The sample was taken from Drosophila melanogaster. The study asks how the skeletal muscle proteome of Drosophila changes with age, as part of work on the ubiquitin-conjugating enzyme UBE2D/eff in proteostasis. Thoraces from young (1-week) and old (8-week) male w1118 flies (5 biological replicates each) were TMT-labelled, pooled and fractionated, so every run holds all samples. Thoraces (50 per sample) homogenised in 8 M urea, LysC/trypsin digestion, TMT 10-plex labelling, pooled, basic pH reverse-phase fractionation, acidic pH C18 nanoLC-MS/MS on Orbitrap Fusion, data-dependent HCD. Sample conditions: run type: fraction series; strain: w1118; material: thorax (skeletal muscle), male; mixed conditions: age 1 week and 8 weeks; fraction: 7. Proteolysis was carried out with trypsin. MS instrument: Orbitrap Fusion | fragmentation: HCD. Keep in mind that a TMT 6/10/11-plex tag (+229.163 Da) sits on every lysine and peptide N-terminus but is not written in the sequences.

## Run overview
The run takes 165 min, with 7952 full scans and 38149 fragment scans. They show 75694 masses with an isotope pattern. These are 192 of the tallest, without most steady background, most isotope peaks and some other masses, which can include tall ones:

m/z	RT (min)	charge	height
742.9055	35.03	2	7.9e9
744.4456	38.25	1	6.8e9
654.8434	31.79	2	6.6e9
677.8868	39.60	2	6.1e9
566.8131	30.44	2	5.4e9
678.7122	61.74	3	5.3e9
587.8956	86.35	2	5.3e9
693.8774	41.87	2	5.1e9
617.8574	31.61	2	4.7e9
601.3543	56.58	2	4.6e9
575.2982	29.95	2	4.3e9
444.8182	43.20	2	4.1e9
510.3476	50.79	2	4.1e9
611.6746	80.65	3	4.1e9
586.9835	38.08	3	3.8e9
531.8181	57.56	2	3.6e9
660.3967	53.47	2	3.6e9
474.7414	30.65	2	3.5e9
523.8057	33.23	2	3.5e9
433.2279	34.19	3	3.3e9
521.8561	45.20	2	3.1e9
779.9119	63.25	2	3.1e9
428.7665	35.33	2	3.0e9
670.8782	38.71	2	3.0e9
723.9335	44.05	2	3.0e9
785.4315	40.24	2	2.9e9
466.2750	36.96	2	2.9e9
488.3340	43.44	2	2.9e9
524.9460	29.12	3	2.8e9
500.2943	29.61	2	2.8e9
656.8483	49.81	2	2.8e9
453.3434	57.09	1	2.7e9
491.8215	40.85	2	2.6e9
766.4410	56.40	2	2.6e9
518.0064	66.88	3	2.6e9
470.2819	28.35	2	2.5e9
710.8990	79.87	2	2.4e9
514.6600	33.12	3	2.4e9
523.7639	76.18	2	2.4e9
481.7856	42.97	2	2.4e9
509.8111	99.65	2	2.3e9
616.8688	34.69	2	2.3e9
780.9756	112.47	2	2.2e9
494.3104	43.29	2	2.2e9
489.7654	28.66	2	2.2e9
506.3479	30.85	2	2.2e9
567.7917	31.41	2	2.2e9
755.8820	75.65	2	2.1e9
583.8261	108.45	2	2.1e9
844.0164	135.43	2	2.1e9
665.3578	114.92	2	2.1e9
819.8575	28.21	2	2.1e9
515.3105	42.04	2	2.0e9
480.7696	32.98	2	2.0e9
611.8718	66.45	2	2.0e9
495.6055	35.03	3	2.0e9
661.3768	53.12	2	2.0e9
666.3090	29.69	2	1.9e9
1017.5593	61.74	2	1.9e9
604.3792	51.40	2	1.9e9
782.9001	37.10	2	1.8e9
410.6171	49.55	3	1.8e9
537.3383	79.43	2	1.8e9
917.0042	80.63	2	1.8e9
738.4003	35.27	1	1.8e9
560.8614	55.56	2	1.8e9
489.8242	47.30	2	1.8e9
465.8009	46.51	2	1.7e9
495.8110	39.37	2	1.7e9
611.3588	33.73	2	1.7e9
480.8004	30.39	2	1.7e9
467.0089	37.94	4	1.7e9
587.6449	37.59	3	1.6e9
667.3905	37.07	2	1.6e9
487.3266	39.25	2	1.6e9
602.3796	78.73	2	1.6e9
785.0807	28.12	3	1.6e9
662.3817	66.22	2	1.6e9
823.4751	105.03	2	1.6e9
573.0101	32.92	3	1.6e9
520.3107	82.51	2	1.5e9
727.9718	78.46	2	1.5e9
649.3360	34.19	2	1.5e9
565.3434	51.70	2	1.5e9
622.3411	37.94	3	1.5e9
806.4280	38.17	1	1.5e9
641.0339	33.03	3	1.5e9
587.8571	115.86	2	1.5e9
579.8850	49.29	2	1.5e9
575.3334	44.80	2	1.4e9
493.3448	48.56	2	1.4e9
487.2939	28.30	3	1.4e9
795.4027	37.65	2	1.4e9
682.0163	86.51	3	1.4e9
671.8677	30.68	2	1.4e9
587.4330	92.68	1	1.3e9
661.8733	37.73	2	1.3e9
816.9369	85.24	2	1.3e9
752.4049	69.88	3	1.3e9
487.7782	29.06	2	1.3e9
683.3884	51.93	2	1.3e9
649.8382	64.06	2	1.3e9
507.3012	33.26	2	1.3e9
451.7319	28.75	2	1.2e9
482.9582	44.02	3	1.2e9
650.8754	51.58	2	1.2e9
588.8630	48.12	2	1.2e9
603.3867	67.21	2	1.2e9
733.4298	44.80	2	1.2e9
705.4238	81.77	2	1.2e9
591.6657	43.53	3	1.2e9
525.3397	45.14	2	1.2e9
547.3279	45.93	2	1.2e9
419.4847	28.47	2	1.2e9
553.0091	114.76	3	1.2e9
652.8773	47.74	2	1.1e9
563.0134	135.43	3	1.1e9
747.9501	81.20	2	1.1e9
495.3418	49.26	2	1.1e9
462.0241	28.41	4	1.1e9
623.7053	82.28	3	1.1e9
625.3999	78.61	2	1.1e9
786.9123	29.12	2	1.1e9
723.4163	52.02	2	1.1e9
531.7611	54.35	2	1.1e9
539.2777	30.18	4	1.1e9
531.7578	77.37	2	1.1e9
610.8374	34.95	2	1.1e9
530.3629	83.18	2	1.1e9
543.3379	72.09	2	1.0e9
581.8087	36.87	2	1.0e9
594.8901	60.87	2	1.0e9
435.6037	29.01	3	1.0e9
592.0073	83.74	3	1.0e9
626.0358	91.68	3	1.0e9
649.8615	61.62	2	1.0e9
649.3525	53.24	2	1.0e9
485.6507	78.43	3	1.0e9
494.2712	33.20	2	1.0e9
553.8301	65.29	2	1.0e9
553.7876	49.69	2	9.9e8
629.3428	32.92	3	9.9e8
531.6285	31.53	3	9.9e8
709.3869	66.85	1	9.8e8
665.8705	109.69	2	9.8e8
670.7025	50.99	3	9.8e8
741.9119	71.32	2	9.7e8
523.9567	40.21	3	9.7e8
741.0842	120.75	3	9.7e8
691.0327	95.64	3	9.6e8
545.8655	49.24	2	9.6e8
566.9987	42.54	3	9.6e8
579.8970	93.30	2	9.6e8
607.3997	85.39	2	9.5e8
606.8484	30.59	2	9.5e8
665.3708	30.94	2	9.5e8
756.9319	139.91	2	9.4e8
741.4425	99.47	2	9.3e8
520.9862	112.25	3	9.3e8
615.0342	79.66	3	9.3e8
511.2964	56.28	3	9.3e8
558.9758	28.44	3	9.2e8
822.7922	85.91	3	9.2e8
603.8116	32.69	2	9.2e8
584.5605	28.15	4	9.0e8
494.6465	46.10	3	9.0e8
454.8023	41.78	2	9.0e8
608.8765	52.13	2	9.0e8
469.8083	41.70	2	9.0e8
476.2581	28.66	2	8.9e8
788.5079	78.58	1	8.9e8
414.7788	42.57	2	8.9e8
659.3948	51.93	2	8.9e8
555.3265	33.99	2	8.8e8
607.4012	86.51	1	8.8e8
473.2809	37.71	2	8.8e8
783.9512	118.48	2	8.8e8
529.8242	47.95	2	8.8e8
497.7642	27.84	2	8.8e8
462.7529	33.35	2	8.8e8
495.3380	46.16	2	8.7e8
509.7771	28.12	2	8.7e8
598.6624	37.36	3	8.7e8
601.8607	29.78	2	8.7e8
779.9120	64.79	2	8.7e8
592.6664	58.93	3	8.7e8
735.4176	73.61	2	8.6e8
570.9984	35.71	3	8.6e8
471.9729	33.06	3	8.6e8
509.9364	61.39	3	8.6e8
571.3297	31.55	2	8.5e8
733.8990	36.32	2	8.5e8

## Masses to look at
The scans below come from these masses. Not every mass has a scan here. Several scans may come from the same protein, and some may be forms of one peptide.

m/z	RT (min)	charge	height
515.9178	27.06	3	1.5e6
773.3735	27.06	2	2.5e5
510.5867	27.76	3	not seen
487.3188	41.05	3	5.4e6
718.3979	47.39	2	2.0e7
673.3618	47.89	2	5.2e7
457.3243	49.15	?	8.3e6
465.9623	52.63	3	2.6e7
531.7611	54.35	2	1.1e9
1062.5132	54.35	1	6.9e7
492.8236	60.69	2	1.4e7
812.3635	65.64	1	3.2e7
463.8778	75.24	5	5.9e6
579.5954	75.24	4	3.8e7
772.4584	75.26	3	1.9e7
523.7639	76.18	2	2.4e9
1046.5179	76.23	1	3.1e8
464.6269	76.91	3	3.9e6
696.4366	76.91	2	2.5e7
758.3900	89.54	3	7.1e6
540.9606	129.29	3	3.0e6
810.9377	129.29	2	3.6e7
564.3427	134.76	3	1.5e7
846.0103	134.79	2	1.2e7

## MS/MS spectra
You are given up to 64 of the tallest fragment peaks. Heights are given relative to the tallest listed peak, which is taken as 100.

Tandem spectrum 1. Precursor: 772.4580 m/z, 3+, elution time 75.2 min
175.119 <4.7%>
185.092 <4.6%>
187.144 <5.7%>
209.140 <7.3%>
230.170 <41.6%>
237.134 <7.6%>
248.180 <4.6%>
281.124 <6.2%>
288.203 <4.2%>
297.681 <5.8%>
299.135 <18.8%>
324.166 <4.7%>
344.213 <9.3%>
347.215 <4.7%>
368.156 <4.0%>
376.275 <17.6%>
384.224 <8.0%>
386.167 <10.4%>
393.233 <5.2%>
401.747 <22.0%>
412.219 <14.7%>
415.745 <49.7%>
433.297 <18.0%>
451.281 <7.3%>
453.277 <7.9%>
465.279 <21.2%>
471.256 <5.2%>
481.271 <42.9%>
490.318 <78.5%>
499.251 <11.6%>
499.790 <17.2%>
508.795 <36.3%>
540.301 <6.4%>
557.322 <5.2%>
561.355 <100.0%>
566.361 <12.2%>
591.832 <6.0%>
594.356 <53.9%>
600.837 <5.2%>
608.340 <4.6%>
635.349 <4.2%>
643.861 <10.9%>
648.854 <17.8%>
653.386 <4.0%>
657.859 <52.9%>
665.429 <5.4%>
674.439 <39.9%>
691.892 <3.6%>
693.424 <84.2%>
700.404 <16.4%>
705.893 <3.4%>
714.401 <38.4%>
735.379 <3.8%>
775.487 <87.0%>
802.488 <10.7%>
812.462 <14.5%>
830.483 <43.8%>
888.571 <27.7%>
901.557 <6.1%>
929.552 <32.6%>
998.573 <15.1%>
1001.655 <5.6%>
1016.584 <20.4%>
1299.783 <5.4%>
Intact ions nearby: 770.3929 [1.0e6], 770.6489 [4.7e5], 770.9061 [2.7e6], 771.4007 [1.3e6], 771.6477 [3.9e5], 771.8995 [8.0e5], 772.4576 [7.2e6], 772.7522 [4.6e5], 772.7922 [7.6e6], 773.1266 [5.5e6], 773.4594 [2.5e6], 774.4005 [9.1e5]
What each peak is:
y_1 376.28
y_2 433.30
y_3 490.32
y_4 561.36
y_5 674.44
y_6 775.49
y_7 888.57
y_8 1001.66
y_11 1299.78
b_1 344.21
b_2 481.27
b_3 594.36
b_3++ 297.68
b_4 693.42
b_4++ 347.22
b_5 830.48
b_5++ 415.75
b_6 929.55
b_6++ 465.28
b_7 1016.58
b_7++ 508.80
b_8++ 557.32
b_9++ 600.84
b_10++ 657.86
b_11++ 714.40
b_7-H2O 998.57
b_7-H2O++ 499.79
b_9-H2O++ 591.83
b_10-H2O++ 648.85
b_11-NH3++ 705.89
a_2 453.28
a_3 566.36
a_4 665.43
a_5 802.49
a_6 901.56
SP internal 185.09
VH-CO internal 209.14
VH internal 237.13
PSN-H2O internal 281.12
PSN internal 299.14
HVS internal 324.17
SPSN internal 386.17
PSNL internal 412.22
whole tag 230.17
Peptide call: NHIVHVSPSNLITIAGGK (99%)
Source protein: Glycerol-3-phosphate dehydrogenase (Gpo1, Q7K569)

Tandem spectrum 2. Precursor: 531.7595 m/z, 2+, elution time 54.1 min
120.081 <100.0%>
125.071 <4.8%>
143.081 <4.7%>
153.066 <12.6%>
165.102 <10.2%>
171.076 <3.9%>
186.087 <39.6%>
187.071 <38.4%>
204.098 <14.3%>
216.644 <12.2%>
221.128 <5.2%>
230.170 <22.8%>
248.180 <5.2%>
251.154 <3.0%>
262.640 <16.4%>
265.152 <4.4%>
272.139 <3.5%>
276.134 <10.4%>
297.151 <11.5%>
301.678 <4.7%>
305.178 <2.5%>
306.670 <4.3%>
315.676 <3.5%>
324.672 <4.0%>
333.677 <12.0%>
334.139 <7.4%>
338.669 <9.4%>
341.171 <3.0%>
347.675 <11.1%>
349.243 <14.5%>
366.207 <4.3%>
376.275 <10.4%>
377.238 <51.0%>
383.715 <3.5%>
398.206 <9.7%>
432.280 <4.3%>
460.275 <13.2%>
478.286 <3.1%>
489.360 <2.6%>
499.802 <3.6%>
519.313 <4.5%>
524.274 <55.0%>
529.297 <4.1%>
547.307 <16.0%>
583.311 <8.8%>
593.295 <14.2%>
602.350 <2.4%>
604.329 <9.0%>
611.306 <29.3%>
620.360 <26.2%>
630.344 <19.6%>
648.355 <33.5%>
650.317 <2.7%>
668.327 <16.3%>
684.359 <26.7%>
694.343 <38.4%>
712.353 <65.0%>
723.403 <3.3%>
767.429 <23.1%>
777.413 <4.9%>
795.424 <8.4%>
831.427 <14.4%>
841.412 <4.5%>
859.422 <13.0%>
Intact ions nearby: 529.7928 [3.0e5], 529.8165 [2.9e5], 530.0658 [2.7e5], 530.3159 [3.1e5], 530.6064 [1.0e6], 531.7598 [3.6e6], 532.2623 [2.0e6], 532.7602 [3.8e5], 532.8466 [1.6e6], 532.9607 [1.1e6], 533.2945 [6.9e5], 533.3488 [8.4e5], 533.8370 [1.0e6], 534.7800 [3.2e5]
What each peak is:
y_2 204.10
b_1 377.24
b_2 524.27
b_3 611.31
b_4 712.35
b_5 859.42
y_2-H2O 186.09
y_2-NH3 187.07
y_3-NH3 334.14
b_2-CH4SO 460.28
b_3-CH4SO 547.31
b_3-H2O 593.30
b_4-CH4SO 648.36
b_4-H2O 694.34
b_5-CH4SO 795.42
b_5-H2O 841.41
a_1 349.24
a_3 583.31
a_4 684.36
a_5 831.43
FQ internal 276.13
immonium F 120.08
whole tag 230.17
Peptide call: FM[+15.9949]STFQG (98%)
Source protein: ATP synthase subunit alpha, mitochondrial (blw, P35381)

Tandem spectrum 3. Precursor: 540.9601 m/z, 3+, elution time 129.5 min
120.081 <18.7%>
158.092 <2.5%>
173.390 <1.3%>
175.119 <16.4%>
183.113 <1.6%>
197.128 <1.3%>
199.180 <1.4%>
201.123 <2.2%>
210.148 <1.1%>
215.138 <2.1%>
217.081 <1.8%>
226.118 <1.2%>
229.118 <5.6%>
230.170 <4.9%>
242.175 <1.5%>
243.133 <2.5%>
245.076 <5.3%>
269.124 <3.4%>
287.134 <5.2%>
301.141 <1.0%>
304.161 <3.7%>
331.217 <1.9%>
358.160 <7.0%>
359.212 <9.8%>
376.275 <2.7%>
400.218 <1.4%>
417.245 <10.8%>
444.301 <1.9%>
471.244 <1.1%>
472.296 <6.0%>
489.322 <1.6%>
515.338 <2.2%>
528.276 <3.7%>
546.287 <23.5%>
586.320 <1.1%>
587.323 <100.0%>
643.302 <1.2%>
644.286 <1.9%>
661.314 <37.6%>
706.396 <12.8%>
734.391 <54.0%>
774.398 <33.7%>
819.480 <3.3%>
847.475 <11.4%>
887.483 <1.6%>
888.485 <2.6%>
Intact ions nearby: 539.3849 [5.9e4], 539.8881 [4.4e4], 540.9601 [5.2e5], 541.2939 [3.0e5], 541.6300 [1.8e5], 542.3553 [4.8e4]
What each peak is:
y_1 175.12
y_2 304.16
y_3 417.25
y_4 546.29
y_5 661.31
y_6 774.40
y_7 887.48
b_1 359.21
b_2 472.30
b_3 587.32
b_4 734.39
b_5 847.48
y_1-NH3 158.09
y_2-NH3 287.13
y_3-NH3 400.22
y_4-H2O 528.28
y_5-H2O 643.30
y_5-NH3 644.29
a_1 331.22
a_2 444.30
a_4 706.40
a_5 819.48
LD-CO internal 201.12
EI-CO internal 215.14
DE-CO internal 217.08
LD internal 229.12
EI internal 243.13
DE internal 245.08
LDE internal 358.16
ILDE internal 471.24
immonium F 120.08
whole tag 230.17
Peptide call: ELDFILDEIER (99%)
Source protein: LP10922p (Dmel\CG5618, Q9VPH6)

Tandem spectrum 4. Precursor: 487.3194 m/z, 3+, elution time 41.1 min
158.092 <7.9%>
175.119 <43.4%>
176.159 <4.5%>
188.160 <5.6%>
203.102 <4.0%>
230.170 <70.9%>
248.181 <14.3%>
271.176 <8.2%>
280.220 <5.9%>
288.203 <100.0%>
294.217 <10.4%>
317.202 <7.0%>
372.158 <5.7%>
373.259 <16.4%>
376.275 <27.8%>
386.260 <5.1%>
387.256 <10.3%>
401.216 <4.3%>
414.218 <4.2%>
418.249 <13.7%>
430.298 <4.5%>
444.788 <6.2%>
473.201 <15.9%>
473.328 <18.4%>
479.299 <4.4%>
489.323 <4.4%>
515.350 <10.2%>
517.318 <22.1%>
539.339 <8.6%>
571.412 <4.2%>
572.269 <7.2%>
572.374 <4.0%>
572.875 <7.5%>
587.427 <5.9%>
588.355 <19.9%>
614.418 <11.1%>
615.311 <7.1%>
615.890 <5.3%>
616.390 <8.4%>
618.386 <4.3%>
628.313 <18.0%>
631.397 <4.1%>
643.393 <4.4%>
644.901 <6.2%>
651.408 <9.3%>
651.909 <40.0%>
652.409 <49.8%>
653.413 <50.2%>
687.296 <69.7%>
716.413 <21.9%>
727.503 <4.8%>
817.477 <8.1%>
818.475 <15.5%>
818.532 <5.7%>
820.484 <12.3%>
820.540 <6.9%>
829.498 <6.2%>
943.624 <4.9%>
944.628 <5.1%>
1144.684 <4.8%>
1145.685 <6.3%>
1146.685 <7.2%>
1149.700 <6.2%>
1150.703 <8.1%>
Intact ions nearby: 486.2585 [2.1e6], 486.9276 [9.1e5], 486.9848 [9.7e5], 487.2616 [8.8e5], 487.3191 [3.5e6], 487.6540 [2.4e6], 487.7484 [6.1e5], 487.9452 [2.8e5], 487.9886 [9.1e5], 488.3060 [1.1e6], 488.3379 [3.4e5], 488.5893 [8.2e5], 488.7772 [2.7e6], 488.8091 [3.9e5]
What each peak is:
y_1 175.12
y_6 943.62
y_8++ 572.37
b_1 317.20
b_2 418.25
b_3 517.32
b_4 588.36
b_5 716.41
b_6 829.50
y_1-NH3 158.09
y_2-NH3 515.35
y_3-NH3 614.42
y_4-NH3 727.50
a_3 489.32
whole tag 230.17
y_6 M+1 944.63
Peptide call: STVAQIVKR (90%)
Source protein: ATP synthase subunit alpha, mitochondrial (blw, P35381)

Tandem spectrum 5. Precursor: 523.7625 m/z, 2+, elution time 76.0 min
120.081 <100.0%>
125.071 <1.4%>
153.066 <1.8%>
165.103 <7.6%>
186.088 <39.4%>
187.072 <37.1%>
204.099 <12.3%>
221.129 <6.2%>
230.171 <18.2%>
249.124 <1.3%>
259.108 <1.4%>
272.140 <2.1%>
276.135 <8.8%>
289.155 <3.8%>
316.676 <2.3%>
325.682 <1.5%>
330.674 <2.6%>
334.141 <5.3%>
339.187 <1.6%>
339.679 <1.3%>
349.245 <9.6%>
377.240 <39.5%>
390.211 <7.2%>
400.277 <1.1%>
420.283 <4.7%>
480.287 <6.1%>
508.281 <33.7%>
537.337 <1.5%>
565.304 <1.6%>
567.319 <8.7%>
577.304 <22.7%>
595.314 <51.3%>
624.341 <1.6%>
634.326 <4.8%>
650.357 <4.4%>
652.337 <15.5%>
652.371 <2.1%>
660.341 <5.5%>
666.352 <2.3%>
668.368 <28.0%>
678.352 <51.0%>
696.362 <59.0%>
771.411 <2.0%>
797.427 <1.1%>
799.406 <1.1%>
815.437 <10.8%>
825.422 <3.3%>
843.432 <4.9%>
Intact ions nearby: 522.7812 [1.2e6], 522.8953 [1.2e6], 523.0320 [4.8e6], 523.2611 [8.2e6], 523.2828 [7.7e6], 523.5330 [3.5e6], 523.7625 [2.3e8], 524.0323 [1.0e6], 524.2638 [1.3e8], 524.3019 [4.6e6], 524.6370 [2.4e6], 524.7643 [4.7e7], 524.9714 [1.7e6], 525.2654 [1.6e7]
Relative to scan 2, the neutral mass is about 15.99 Da lighter. Shared peaks include that scan's b_1 and y_2. Shifted by that mass: that scan's b_2 to 508.28, b_3 to 595.31, b_4 to 696.36, b_5 to 843.43.
What each peak is:
y_2 204.10
b_1 377.24
b_2 508.28
b_3 595.31
b_4 696.36
b_5 843.43
y_2-H2O 186.09
y_2-NH3 187.07
y_3-NH3 334.14
b_3-H2O 577.30
b_4-H2O 678.35
b_5-H2O 825.42
a_1 349.25
a_2 480.29
a_3 567.32
a_4 668.37
a_5 815.44
TF-CO internal 221.13
TF internal 249.12
FQ internal 276.14
immonium F 120.08
whole tag 230.17
Peptide call: FMSTFQG (95%)
Source protein: ATP synthase subunit alpha, mitochondrial (blw, P35381)

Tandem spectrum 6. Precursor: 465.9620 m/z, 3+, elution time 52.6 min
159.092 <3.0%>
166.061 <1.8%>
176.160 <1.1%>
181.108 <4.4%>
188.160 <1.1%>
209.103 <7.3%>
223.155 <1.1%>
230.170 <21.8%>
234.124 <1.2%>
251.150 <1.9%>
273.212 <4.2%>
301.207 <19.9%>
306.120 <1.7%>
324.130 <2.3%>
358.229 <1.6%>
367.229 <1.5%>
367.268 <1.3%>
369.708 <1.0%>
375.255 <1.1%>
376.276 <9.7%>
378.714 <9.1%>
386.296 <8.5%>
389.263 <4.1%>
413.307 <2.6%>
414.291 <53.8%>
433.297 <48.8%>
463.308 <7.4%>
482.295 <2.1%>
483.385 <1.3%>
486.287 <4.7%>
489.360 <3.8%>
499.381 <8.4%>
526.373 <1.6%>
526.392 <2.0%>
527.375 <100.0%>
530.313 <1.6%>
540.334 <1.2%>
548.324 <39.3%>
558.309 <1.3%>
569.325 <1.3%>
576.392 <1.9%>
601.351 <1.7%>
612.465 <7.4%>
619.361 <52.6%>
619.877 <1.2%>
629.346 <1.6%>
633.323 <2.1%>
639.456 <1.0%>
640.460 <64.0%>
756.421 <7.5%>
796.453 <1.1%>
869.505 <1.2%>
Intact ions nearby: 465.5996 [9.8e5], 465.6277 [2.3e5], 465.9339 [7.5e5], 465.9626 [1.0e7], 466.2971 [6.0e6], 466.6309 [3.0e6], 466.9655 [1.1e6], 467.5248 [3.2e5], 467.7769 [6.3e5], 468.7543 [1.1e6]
What each peak is:
y_1 376.28
y_2 433.30
y_4 619.36
y_5 756.42
y_5++ 378.71
y_6 869.51
b_3 527.38
b_4 640.46
b_5++ 389.26
b_7++ 482.30
y_4-H2O 601.35
y_5-H2O++ 369.71
a_3 499.38
a_4 612.47
IH-CO internal 223.16
IH internal 251.15
HDA internal 324.13
whole tag 230.17
Peptide call: ILAIHDAGK (70%)

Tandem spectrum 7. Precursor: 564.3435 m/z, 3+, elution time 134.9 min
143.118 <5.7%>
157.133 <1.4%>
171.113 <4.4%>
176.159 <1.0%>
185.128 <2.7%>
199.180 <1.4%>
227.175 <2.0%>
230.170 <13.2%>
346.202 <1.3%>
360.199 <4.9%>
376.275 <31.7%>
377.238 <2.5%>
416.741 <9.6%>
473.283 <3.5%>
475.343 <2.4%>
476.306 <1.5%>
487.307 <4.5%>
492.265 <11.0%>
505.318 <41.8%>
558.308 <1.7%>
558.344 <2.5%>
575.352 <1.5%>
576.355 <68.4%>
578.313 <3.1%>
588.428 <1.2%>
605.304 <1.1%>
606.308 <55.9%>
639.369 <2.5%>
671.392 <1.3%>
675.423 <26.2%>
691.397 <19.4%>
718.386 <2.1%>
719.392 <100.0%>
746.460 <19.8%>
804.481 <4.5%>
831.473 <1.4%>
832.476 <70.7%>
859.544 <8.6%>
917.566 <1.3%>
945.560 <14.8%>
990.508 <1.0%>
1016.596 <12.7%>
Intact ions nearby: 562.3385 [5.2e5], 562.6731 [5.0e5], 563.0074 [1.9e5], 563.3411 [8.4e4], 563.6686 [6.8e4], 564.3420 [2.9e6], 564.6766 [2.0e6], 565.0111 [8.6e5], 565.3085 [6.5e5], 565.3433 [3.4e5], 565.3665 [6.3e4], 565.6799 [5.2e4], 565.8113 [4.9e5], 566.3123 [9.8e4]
What each peak is:
y_1 376.28
y_2 505.32
y_3 576.36
y_4 675.42
y_5 746.46
y_6 859.54
b_1 377.24
b_2 492.27
b_3 606.31
b_4 719.39
b_5 832.48
b_6 945.56
b_7 1016.60
y_2-H2O 487.31
a_3 578.31
a_4 691.40
a_5 804.48
a_6 917.57
parent-H2O+++ 558.34
AV-CO internal 143.12
LA-CO internal 157.13
AV internal 171.11
LA internal 185.13
IL-CO internal 199.18
IL internal 227.18
whole tag 230.17
Peptide call: FDNILLAVAEK (99%)
Source protein: Nuclear migration protein nudC (nudC, Q9VVA6)

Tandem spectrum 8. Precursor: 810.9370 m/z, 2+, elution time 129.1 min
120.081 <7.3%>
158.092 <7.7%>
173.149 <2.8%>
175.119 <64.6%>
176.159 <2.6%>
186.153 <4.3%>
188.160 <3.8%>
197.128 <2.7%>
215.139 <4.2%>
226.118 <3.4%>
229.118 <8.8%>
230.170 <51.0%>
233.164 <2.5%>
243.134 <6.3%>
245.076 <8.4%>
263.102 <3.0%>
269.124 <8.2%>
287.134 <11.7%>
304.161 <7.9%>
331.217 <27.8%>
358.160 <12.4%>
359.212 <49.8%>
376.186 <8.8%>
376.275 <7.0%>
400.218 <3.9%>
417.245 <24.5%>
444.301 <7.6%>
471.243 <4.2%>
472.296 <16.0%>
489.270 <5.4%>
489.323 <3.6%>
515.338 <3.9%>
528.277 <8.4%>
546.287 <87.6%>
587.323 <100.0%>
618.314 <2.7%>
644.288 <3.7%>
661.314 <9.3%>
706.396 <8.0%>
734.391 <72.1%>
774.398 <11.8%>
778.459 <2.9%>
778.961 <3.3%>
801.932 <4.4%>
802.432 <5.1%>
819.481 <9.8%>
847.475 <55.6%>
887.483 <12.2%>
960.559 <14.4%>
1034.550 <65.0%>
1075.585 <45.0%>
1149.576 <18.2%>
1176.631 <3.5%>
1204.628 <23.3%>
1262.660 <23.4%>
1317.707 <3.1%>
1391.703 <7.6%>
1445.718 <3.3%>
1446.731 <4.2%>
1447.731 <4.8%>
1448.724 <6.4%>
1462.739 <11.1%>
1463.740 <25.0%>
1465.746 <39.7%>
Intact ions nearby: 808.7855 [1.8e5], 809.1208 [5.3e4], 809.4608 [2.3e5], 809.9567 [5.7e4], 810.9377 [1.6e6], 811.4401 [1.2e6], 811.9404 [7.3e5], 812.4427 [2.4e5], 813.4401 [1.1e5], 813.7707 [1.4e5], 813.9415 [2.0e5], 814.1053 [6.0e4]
The same neutral mass as scan 3, at another charge and at about the same time. Shared peaks include scan 3's b_5, y_1, y_2, y_3, y_4, y_5, y_6 and y_7.
What each peak is:
y_1 175.12
y_2 304.16
y_3 417.25
y_4 546.29
y_5 661.31
y_6 774.40
y_7 887.48
y_8 1034.55
y_9 1149.58
y_10 1262.66
b_1 359.21
b_2 472.30
b_3 587.32
b_4 734.39
b_5 847.48
b_6 960.56
b_7 1075.59
b_8 1204.63
b_9 1317.71
y_1-NH3 158.09
y_2-NH3 287.13
y_3-NH3 400.22
y_4-H2O 528.28
y_5-NH3 644.29
a_1 331.22
a_2 444.30
a_4 706.40
a_5 819.48
a_8 1176.63
parent-H2O++ 801.93
EI-CO internal 215.14
LD internal 229.12
EI internal 243.13
DE internal 245.08
DF internal 263.10
LDE internal 358.16
LDF internal 376.19
ILDE internal 471.24
LDFI internal 489.27
immonium F 120.08
whole tag 230.17
parent-H2O++ M+1 802.43
Peptide call: ELDFILDEIER (99%)
Source protein: LP10922p (Dmel\CG5618, Q9VPH6)

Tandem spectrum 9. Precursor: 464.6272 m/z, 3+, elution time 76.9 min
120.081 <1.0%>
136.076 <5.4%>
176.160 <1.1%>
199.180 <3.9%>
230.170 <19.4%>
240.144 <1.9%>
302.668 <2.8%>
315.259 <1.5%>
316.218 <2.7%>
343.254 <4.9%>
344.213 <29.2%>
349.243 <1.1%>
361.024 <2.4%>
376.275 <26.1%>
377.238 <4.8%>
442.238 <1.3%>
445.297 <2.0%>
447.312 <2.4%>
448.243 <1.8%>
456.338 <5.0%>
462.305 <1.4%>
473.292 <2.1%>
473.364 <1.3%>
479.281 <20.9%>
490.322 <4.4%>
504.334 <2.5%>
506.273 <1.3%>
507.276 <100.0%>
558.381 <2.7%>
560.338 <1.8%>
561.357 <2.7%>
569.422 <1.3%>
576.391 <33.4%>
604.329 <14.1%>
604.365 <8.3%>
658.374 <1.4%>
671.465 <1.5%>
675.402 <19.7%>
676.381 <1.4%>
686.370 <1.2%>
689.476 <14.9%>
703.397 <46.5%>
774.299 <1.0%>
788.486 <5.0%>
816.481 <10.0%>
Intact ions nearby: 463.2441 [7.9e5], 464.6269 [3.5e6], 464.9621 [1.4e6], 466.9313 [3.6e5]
What each peak is:
y_1 376.28
y_3 576.39
y_4 689.48
b_1 344.21
b_2 507.28
b_3 604.33
b_4 703.40
b_5 816.48
y_2-H2O 445.30
y_3-H2O 558.38
y_4-H2O 671.47
b_4-NH3 686.37
a_1 316.22
a_2 479.28
a_4 675.40
a_5 788.49
immonium Y 136.08
whole tag 230.17
Peptide call: NYPVLLSK (99%)
Source protein: GH02741p3 (Dmel\CG42380, B7YZN4)

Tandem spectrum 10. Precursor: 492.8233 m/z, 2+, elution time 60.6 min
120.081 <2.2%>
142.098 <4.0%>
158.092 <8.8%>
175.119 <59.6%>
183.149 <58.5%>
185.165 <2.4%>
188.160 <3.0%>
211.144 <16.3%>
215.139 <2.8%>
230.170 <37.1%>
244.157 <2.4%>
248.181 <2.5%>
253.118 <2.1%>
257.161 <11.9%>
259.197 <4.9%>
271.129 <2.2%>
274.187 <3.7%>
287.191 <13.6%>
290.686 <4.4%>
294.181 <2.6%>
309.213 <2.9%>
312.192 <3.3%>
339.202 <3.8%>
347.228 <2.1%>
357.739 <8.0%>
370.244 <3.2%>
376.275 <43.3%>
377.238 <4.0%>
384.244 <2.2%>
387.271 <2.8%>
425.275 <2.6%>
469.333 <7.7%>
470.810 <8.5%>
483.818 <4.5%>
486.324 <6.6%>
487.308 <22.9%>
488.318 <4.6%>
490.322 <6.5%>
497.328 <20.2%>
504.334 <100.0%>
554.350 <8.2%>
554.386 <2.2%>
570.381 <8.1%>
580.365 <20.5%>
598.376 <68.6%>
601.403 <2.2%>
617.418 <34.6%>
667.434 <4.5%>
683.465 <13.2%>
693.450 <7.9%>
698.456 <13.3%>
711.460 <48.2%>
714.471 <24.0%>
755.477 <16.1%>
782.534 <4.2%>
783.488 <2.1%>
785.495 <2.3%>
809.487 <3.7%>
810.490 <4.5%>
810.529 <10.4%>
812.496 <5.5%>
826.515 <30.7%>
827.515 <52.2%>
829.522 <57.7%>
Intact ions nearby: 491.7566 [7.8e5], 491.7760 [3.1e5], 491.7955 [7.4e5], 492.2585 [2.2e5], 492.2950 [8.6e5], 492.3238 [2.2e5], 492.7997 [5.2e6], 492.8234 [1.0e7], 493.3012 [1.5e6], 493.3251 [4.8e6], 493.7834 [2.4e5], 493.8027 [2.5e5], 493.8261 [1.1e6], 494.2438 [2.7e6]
What each peak is:
y_1 175.12
y_2 274.19
y_3 387.27
y_4 488.32
y_5 601.40
y_6 698.46
b_1 287.19
b_2 384.24
b_3 497.33
b_4 598.38
b_5 711.46
b_6 810.53
y_1-NH3 158.09
y_2-NH3 257.16
y_3-NH3 370.24
b_4-H2O 580.37
b_5-H2O 693.45
a_1 259.20
a_3 469.33
a_4 570.38
a_5 683.47
a_6 782.53
parent-H2O++ 483.82
PLT-H2O internal 294.18
PLT internal 312.19
PLTL internal 425.28
whole tag 230.17
Peptide call: GPLTLVR (99%)
Source protein: Ribosome-releasing factor 2, mitochondrial (mRRF2, Q9VCX4)

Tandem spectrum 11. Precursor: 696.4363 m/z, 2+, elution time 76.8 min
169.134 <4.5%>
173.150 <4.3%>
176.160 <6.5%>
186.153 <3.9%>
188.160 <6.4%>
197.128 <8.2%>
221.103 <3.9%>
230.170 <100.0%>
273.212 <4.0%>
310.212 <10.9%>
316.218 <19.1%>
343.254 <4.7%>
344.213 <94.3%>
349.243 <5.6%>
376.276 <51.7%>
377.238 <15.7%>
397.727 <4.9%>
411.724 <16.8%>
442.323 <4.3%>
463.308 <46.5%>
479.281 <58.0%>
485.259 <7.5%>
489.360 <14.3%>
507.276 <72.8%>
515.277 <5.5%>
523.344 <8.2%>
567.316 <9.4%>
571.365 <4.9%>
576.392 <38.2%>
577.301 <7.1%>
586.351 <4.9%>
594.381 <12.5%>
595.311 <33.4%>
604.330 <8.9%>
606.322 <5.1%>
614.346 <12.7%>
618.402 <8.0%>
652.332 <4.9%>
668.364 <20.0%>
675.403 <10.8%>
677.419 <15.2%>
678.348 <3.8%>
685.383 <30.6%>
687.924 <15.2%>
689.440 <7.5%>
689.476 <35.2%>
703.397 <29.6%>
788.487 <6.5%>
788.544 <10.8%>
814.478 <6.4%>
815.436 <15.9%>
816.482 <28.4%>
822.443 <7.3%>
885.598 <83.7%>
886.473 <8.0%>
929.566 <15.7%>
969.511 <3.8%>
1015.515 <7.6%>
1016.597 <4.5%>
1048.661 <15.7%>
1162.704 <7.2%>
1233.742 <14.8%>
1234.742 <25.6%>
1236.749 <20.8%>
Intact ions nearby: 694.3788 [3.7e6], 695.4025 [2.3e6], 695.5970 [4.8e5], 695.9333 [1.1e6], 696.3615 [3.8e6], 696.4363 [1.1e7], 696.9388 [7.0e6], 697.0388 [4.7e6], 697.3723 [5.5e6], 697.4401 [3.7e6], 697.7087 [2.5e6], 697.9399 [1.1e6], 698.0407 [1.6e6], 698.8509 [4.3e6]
Same neutral mass as scan 9, at another charge and at about the same time. The peaks in common include that scan's b_1, b_2, b_3, b_4, b_5, y_1, y_3 and y_4.
What each peak is:
y_1 376.28
y_2 463.31
y_3 576.39
y_4 689.48
y_5 788.54
y_6 885.60
y_7 1048.66
b_1 344.21
b_2 507.28
b_3 604.33
b_4 703.40
b_5 816.48
b_6 929.57
b_7 1016.60
b_4-H2O 685.38
a_1 316.22
a_2 479.28
a_4 675.40
a_5 788.49
parent-NH3++ 687.92
PV-CO internal 169.13
PV internal 197.13
PVL internal 310.21
whole tag 230.17
Peptide call: NYPVLLSK (99%)
Source protein: GH02741p3 (Dmel\CG42380, B7YZN4)
Likely also present: NNGVAHFLEHM[+15.9949]AFK/3 at m/z 697.04, with b_3 515.28, y_2 523.34, y_3 594.38, b_4 614.35, b_6 822.44, b_7 969.51

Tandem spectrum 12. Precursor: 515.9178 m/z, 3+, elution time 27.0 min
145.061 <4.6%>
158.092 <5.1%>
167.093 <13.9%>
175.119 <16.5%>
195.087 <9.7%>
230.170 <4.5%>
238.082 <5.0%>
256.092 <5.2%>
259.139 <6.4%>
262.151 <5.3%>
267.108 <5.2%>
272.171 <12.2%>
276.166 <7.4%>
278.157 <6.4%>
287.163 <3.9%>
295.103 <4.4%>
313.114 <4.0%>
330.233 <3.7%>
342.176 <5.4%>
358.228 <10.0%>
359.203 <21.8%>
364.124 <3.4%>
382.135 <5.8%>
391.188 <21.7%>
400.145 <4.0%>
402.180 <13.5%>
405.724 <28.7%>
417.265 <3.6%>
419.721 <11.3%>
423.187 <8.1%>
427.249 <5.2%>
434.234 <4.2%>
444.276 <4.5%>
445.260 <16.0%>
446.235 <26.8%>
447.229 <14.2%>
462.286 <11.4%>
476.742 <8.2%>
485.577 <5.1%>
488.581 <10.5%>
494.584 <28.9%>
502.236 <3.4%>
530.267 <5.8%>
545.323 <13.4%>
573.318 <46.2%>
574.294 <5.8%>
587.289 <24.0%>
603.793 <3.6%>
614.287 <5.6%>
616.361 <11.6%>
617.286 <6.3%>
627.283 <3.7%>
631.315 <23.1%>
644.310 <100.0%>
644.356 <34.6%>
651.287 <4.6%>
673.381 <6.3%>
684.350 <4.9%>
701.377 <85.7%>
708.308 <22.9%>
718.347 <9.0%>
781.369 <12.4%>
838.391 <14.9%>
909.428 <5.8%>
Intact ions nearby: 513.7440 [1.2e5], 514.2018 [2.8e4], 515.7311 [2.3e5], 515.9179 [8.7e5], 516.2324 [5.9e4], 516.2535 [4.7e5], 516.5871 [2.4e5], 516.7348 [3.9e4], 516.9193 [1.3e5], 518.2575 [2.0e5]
What each peak is:
y_1 175.12
y_2 276.17
y_4 447.23
y_6 651.29
y_7 708.31
y_8++ 423.19
b_2 358.23
b_3 445.26
b_4 573.32
b_5 644.36
b_6 701.38
b_7++ 419.72
b_9++ 476.74
y_1-NH3 158.09
y_2-NH3 259.14
y_5-CH4SO 530.27
y_6-CH4SO 587.29
y_7-CH4SO 644.31
y_8-CH4SO 781.37
y_8-CH4SO++ 391.19
y_9-CH4SO 838.39
y_10-CH4SO 909.43
b_3-H2O 427.25
b_6-NH3 684.35
b_12-NH3++ 627.28
a_2 330.23
a_3 417.27
a_4 545.32
a_5 616.36
a_6 673.38
parent-CH4SO+++ 494.58
whole tag 230.17
Peptide call: GASQAGHGGM[+15.9949]GNTR (99%)
Source protein: GH21596p (Dmel\CG5023, Q9I7J0)

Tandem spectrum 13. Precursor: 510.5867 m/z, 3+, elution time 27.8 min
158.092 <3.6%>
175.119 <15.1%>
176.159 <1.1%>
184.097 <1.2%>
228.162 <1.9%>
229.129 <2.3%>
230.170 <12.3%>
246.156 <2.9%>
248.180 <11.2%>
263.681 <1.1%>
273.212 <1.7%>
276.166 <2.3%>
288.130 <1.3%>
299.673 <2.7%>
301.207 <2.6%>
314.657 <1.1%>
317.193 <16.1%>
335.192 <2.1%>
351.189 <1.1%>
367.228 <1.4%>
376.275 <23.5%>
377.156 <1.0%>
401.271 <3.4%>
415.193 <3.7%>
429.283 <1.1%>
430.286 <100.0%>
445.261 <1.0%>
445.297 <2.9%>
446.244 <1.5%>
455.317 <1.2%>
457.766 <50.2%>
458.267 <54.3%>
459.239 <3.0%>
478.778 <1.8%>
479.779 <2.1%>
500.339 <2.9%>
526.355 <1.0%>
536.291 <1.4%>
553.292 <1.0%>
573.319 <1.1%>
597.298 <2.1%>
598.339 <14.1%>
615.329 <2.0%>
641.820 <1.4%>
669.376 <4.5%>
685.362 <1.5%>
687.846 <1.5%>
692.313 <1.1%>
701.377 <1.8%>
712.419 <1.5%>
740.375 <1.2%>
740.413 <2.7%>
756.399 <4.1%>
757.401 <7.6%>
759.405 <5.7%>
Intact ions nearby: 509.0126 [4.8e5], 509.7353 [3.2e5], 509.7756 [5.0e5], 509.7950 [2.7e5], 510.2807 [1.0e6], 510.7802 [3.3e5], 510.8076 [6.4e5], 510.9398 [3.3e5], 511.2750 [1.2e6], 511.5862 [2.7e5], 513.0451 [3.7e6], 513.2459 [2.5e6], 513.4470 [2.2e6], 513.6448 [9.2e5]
Against scan 12, the neutral mass is about 15.99 Da lighter. Recurring here: that scan's b_3, b_4, b_6, y_1 and y_2. Moved by the same mass, divided by the ion's charge: scan 12's y_7 to 692.31, y_8++ to 415.19.
What each peak is:
y_1 175.12
y_2 276.17
y_7 692.31
y_8++ 415.19
b_3 445.26
b_4 573.32
b_6 701.38
y_1-NH3 158.09
whole tag 230.17
Peptide call: GASQAGHGGMGNTR (90%)
Source protein: GH21596p (Dmel\CG5023, Q9I7J0)

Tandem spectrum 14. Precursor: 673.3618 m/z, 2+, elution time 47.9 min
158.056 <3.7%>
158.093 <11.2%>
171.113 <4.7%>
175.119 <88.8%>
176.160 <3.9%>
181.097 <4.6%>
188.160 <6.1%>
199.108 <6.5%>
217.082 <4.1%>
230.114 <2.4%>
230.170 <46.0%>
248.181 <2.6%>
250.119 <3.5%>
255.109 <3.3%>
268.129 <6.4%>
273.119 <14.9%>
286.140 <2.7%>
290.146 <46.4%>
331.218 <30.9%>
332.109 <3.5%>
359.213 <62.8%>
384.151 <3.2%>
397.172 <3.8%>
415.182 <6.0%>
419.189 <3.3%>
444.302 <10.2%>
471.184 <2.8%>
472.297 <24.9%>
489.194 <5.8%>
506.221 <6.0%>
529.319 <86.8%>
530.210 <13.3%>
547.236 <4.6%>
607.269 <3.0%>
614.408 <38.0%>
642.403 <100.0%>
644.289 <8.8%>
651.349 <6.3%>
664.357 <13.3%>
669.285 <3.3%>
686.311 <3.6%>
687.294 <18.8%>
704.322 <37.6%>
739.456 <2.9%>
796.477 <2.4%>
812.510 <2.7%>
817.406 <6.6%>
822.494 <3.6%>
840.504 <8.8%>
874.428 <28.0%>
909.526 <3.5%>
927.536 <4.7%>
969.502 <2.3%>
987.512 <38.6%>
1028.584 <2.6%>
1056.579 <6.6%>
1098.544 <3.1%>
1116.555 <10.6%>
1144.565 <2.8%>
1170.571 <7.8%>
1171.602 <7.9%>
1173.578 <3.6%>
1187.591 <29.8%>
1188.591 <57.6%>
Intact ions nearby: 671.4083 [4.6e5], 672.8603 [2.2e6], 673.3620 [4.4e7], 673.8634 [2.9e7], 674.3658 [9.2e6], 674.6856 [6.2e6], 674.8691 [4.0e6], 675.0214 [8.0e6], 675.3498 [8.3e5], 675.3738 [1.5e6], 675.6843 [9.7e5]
What each peak is:
y_1 175.12
y_2 290.15
y_3 419.19
y_4 506.22
y_5 607.27
y_6 704.32
y_7 817.41
y_8 874.43
y_9 987.51
b_1 359.21
b_2 472.30
b_3 529.32
b_4 642.40
b_5 739.46
b_6 840.50
b_7 927.54
b_8 1056.58
b_9 1171.60
y_1-NH3 158.09
y_2-NH3 273.12
y_4-NH3 489.19
y_6-H2O 686.31
y_6-NH3 687.29
y_9-H2O 969.50
b_6-H2O 822.49
b_7-H2O 909.53
a_1 331.22
a_2 444.30
a_4 614.41
a_6 812.51
a_8 1028.58
parent-H2O++ 664.36
LG internal 171.11
PT-H2O internal 181.10
PT internal 199.11
SE internal 217.08
PTS-H2O internal 268.13
PTS internal 286.14
SED internal 332.11
PTSE internal 415.18
PTSED internal 530.21
whole tag 230.17
Peptide call: ELGLPTSEDR (99%)
Source protein: Nuclear migration protein nudC (nudC, Q9VVA6)

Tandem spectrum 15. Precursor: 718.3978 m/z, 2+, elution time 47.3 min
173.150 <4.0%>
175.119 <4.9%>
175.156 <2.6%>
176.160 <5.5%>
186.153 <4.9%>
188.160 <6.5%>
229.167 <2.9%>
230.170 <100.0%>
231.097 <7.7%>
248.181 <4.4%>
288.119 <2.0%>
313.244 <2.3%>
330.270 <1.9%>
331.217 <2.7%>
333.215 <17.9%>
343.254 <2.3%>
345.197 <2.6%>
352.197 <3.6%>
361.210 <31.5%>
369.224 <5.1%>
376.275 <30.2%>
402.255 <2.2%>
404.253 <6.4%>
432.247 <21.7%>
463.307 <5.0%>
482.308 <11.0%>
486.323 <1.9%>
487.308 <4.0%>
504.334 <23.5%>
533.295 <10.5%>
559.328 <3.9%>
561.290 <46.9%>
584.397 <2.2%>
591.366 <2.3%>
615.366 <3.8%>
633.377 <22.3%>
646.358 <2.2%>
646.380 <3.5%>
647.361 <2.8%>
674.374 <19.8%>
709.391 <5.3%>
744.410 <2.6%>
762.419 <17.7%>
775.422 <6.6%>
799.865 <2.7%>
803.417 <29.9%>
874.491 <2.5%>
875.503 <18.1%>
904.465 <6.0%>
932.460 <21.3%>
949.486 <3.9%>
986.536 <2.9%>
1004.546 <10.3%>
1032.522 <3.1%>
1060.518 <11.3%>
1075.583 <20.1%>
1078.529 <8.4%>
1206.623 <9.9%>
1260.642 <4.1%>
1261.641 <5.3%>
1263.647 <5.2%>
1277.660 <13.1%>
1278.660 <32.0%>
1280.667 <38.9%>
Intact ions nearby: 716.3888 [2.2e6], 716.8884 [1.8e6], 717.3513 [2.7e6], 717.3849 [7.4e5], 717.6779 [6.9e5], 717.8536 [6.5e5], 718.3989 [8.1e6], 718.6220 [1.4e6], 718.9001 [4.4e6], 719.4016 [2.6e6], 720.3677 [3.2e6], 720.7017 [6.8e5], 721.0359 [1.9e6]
What each peak is:
y_1 376.28
y_2 504.33
y_3 633.38
y_4 762.42
y_5 875.50
y_6 1004.55
y_7 1075.58
b_1 361.21
b_2 432.25
b_3 561.29
b_4 674.37
b_5 803.42
b_6 932.46
b_7 1060.52
y_2-H2O 486.32
y_2-NH3 487.31
y_3-H2O 615.37
y_4-H2O 744.41
y_6-H2O 986.54
a_1 333.22
a_2 404.25
a_3 533.30
a_4 646.38
a_5 775.42
a_6 904.47
a_7 1032.52
parent-H2O++ 709.39
whole tag 230.17
Peptide call: MAELEEQK (99%)
Source protein: Glycerol-3-phosphate dehydrogenase (Gpo1, Q7K569)

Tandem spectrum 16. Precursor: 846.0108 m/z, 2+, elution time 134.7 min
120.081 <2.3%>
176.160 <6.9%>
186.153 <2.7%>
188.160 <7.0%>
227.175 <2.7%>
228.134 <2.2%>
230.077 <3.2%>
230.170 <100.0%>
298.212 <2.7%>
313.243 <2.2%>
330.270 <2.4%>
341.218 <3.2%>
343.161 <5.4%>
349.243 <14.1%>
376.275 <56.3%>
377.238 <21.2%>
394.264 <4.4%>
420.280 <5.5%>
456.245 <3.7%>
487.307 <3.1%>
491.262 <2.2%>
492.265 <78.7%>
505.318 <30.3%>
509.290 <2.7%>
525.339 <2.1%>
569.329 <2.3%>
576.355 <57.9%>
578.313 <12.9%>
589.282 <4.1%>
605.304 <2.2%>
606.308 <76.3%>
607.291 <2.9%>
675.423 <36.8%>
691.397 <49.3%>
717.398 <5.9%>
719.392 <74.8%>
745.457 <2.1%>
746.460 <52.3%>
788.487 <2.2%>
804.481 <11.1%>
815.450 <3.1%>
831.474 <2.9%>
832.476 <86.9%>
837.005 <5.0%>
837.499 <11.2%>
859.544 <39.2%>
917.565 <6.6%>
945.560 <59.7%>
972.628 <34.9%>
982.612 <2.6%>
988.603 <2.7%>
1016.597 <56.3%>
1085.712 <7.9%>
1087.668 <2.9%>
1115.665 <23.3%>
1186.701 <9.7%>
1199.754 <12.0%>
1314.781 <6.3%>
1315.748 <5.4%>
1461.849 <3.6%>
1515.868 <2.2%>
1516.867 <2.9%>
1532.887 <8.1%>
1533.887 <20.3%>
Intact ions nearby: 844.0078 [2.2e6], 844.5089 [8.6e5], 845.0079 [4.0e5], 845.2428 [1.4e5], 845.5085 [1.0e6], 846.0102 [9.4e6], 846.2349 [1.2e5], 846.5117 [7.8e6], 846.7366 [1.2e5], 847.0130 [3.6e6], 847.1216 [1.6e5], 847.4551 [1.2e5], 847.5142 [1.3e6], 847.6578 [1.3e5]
The same neutral mass as scan 7, at another charge and at about the same time. Recurring here: scan 7's b_6, b_7, y_1, y_2, y_3, y_4, y_5 and y_6.
What each peak is:
y_1 376.28
y_2 505.32
y_3 576.36
y_4 675.42
y_5 746.46
y_6 859.54
y_7 972.63
y_8 1085.71
y_9 1199.75
y_10 1314.78
b_1 377.24
b_2 492.27
b_3 606.31
b_4 719.39
b_5 832.48
b_6 945.56
b_7 1016.60
b_8 1115.67
b_9 1186.70
b_10 1315.75
y_2-H2O 487.31
b_3-NH3 589.28
b_5-NH3 815.45
a_1 349.24
a_3 578.31
a_4 691.40
a_5 804.48
a_6 917.57
a_7 988.60
a_8 1087.67
parent-H2O++ 837.01
parent-NH3++ 837.50
IL internal 227.18
NI internal 228.13
DN internal 230.08
LLA internal 298.21
NIL internal 341.22
DNI internal 343.16
DNIL internal 456.25
immonium F 120.08
whole tag 230.17
Peptide call: FDNILLAVAEK (99%)
Source protein: Nuclear migration protein nudC (nudC, Q9VVA6)

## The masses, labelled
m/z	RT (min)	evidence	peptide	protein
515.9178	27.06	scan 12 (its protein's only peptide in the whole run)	GASQAGHGGM[+15.9949]GNTR	GH21596p (Q9I7J0) (rests on one peptide)
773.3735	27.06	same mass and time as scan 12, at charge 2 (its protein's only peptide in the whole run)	GASQAGHGGM[+15.9949]GNTR	GH21596p (Q9I7J0) (rests on one peptide)
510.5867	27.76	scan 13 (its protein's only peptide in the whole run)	GASQAGHGGMGNTR	GH21596p (Q9I7J0) (rests on one peptide)
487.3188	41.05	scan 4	STVAQIVKR	blw
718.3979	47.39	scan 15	MAELEEQK	Gpo1
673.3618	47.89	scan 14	ELGLPTSEDR	nudC
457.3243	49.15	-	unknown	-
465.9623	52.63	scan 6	ILAIHDAGK (uncertain)	-
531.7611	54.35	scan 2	FM[+15.9949]STFQG	blw
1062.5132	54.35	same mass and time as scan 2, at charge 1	FM[+15.9949]STFQG	blw
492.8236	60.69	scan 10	GPLTLVR	mRRF2
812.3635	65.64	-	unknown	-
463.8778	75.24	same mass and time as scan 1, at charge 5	NHIVHVSPSNLITIAGGK	Gpo1
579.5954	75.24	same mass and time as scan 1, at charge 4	NHIVHVSPSNLITIAGGK	Gpo1
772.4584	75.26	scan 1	NHIVHVSPSNLITIAGGK	Gpo1
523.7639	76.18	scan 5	FMSTFQG	blw
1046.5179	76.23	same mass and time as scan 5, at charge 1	FMSTFQG	blw
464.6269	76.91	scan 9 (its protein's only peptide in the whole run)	NYPVLLSK	GH02741p3 (B7YZN4) (rests on one peptide)
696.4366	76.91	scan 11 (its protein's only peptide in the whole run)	NYPVLLSK	GH02741p3 (B7YZN4) (rests on one peptide)
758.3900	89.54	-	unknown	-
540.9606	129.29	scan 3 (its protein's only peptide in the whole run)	ELDFILDEIER	LP10922p (Q9VPH6) (rests on one peptide)
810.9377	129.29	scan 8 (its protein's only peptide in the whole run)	ELDFILDEIER	LP10922p (Q9VPH6) (rests on one peptide)
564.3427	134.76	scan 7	FDNILLAVAEK	nudC
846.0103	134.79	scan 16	FDNILLAVAEK	nudC

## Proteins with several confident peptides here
- Scans 1 and 15: 2 peptides of Glycerol-3-phosphate dehydrogenase (Gpo1, Q7K569). These scans cover residues 412-429 and 699-706 of its 724 residues.
- Scans 2, 4 and 5: 2 peptides of ATP synthase subunit alpha, mitochondrial (blw, P35381). These scans cover residues 253-261 and 546-552 of its 552 residues.
- Scans 7, 14 and 16: 2 peptides of Nuclear migration protein nudC (nudC, Q9VVA6). These scans cover residues 8-18 and 299-308 of its 332 residues.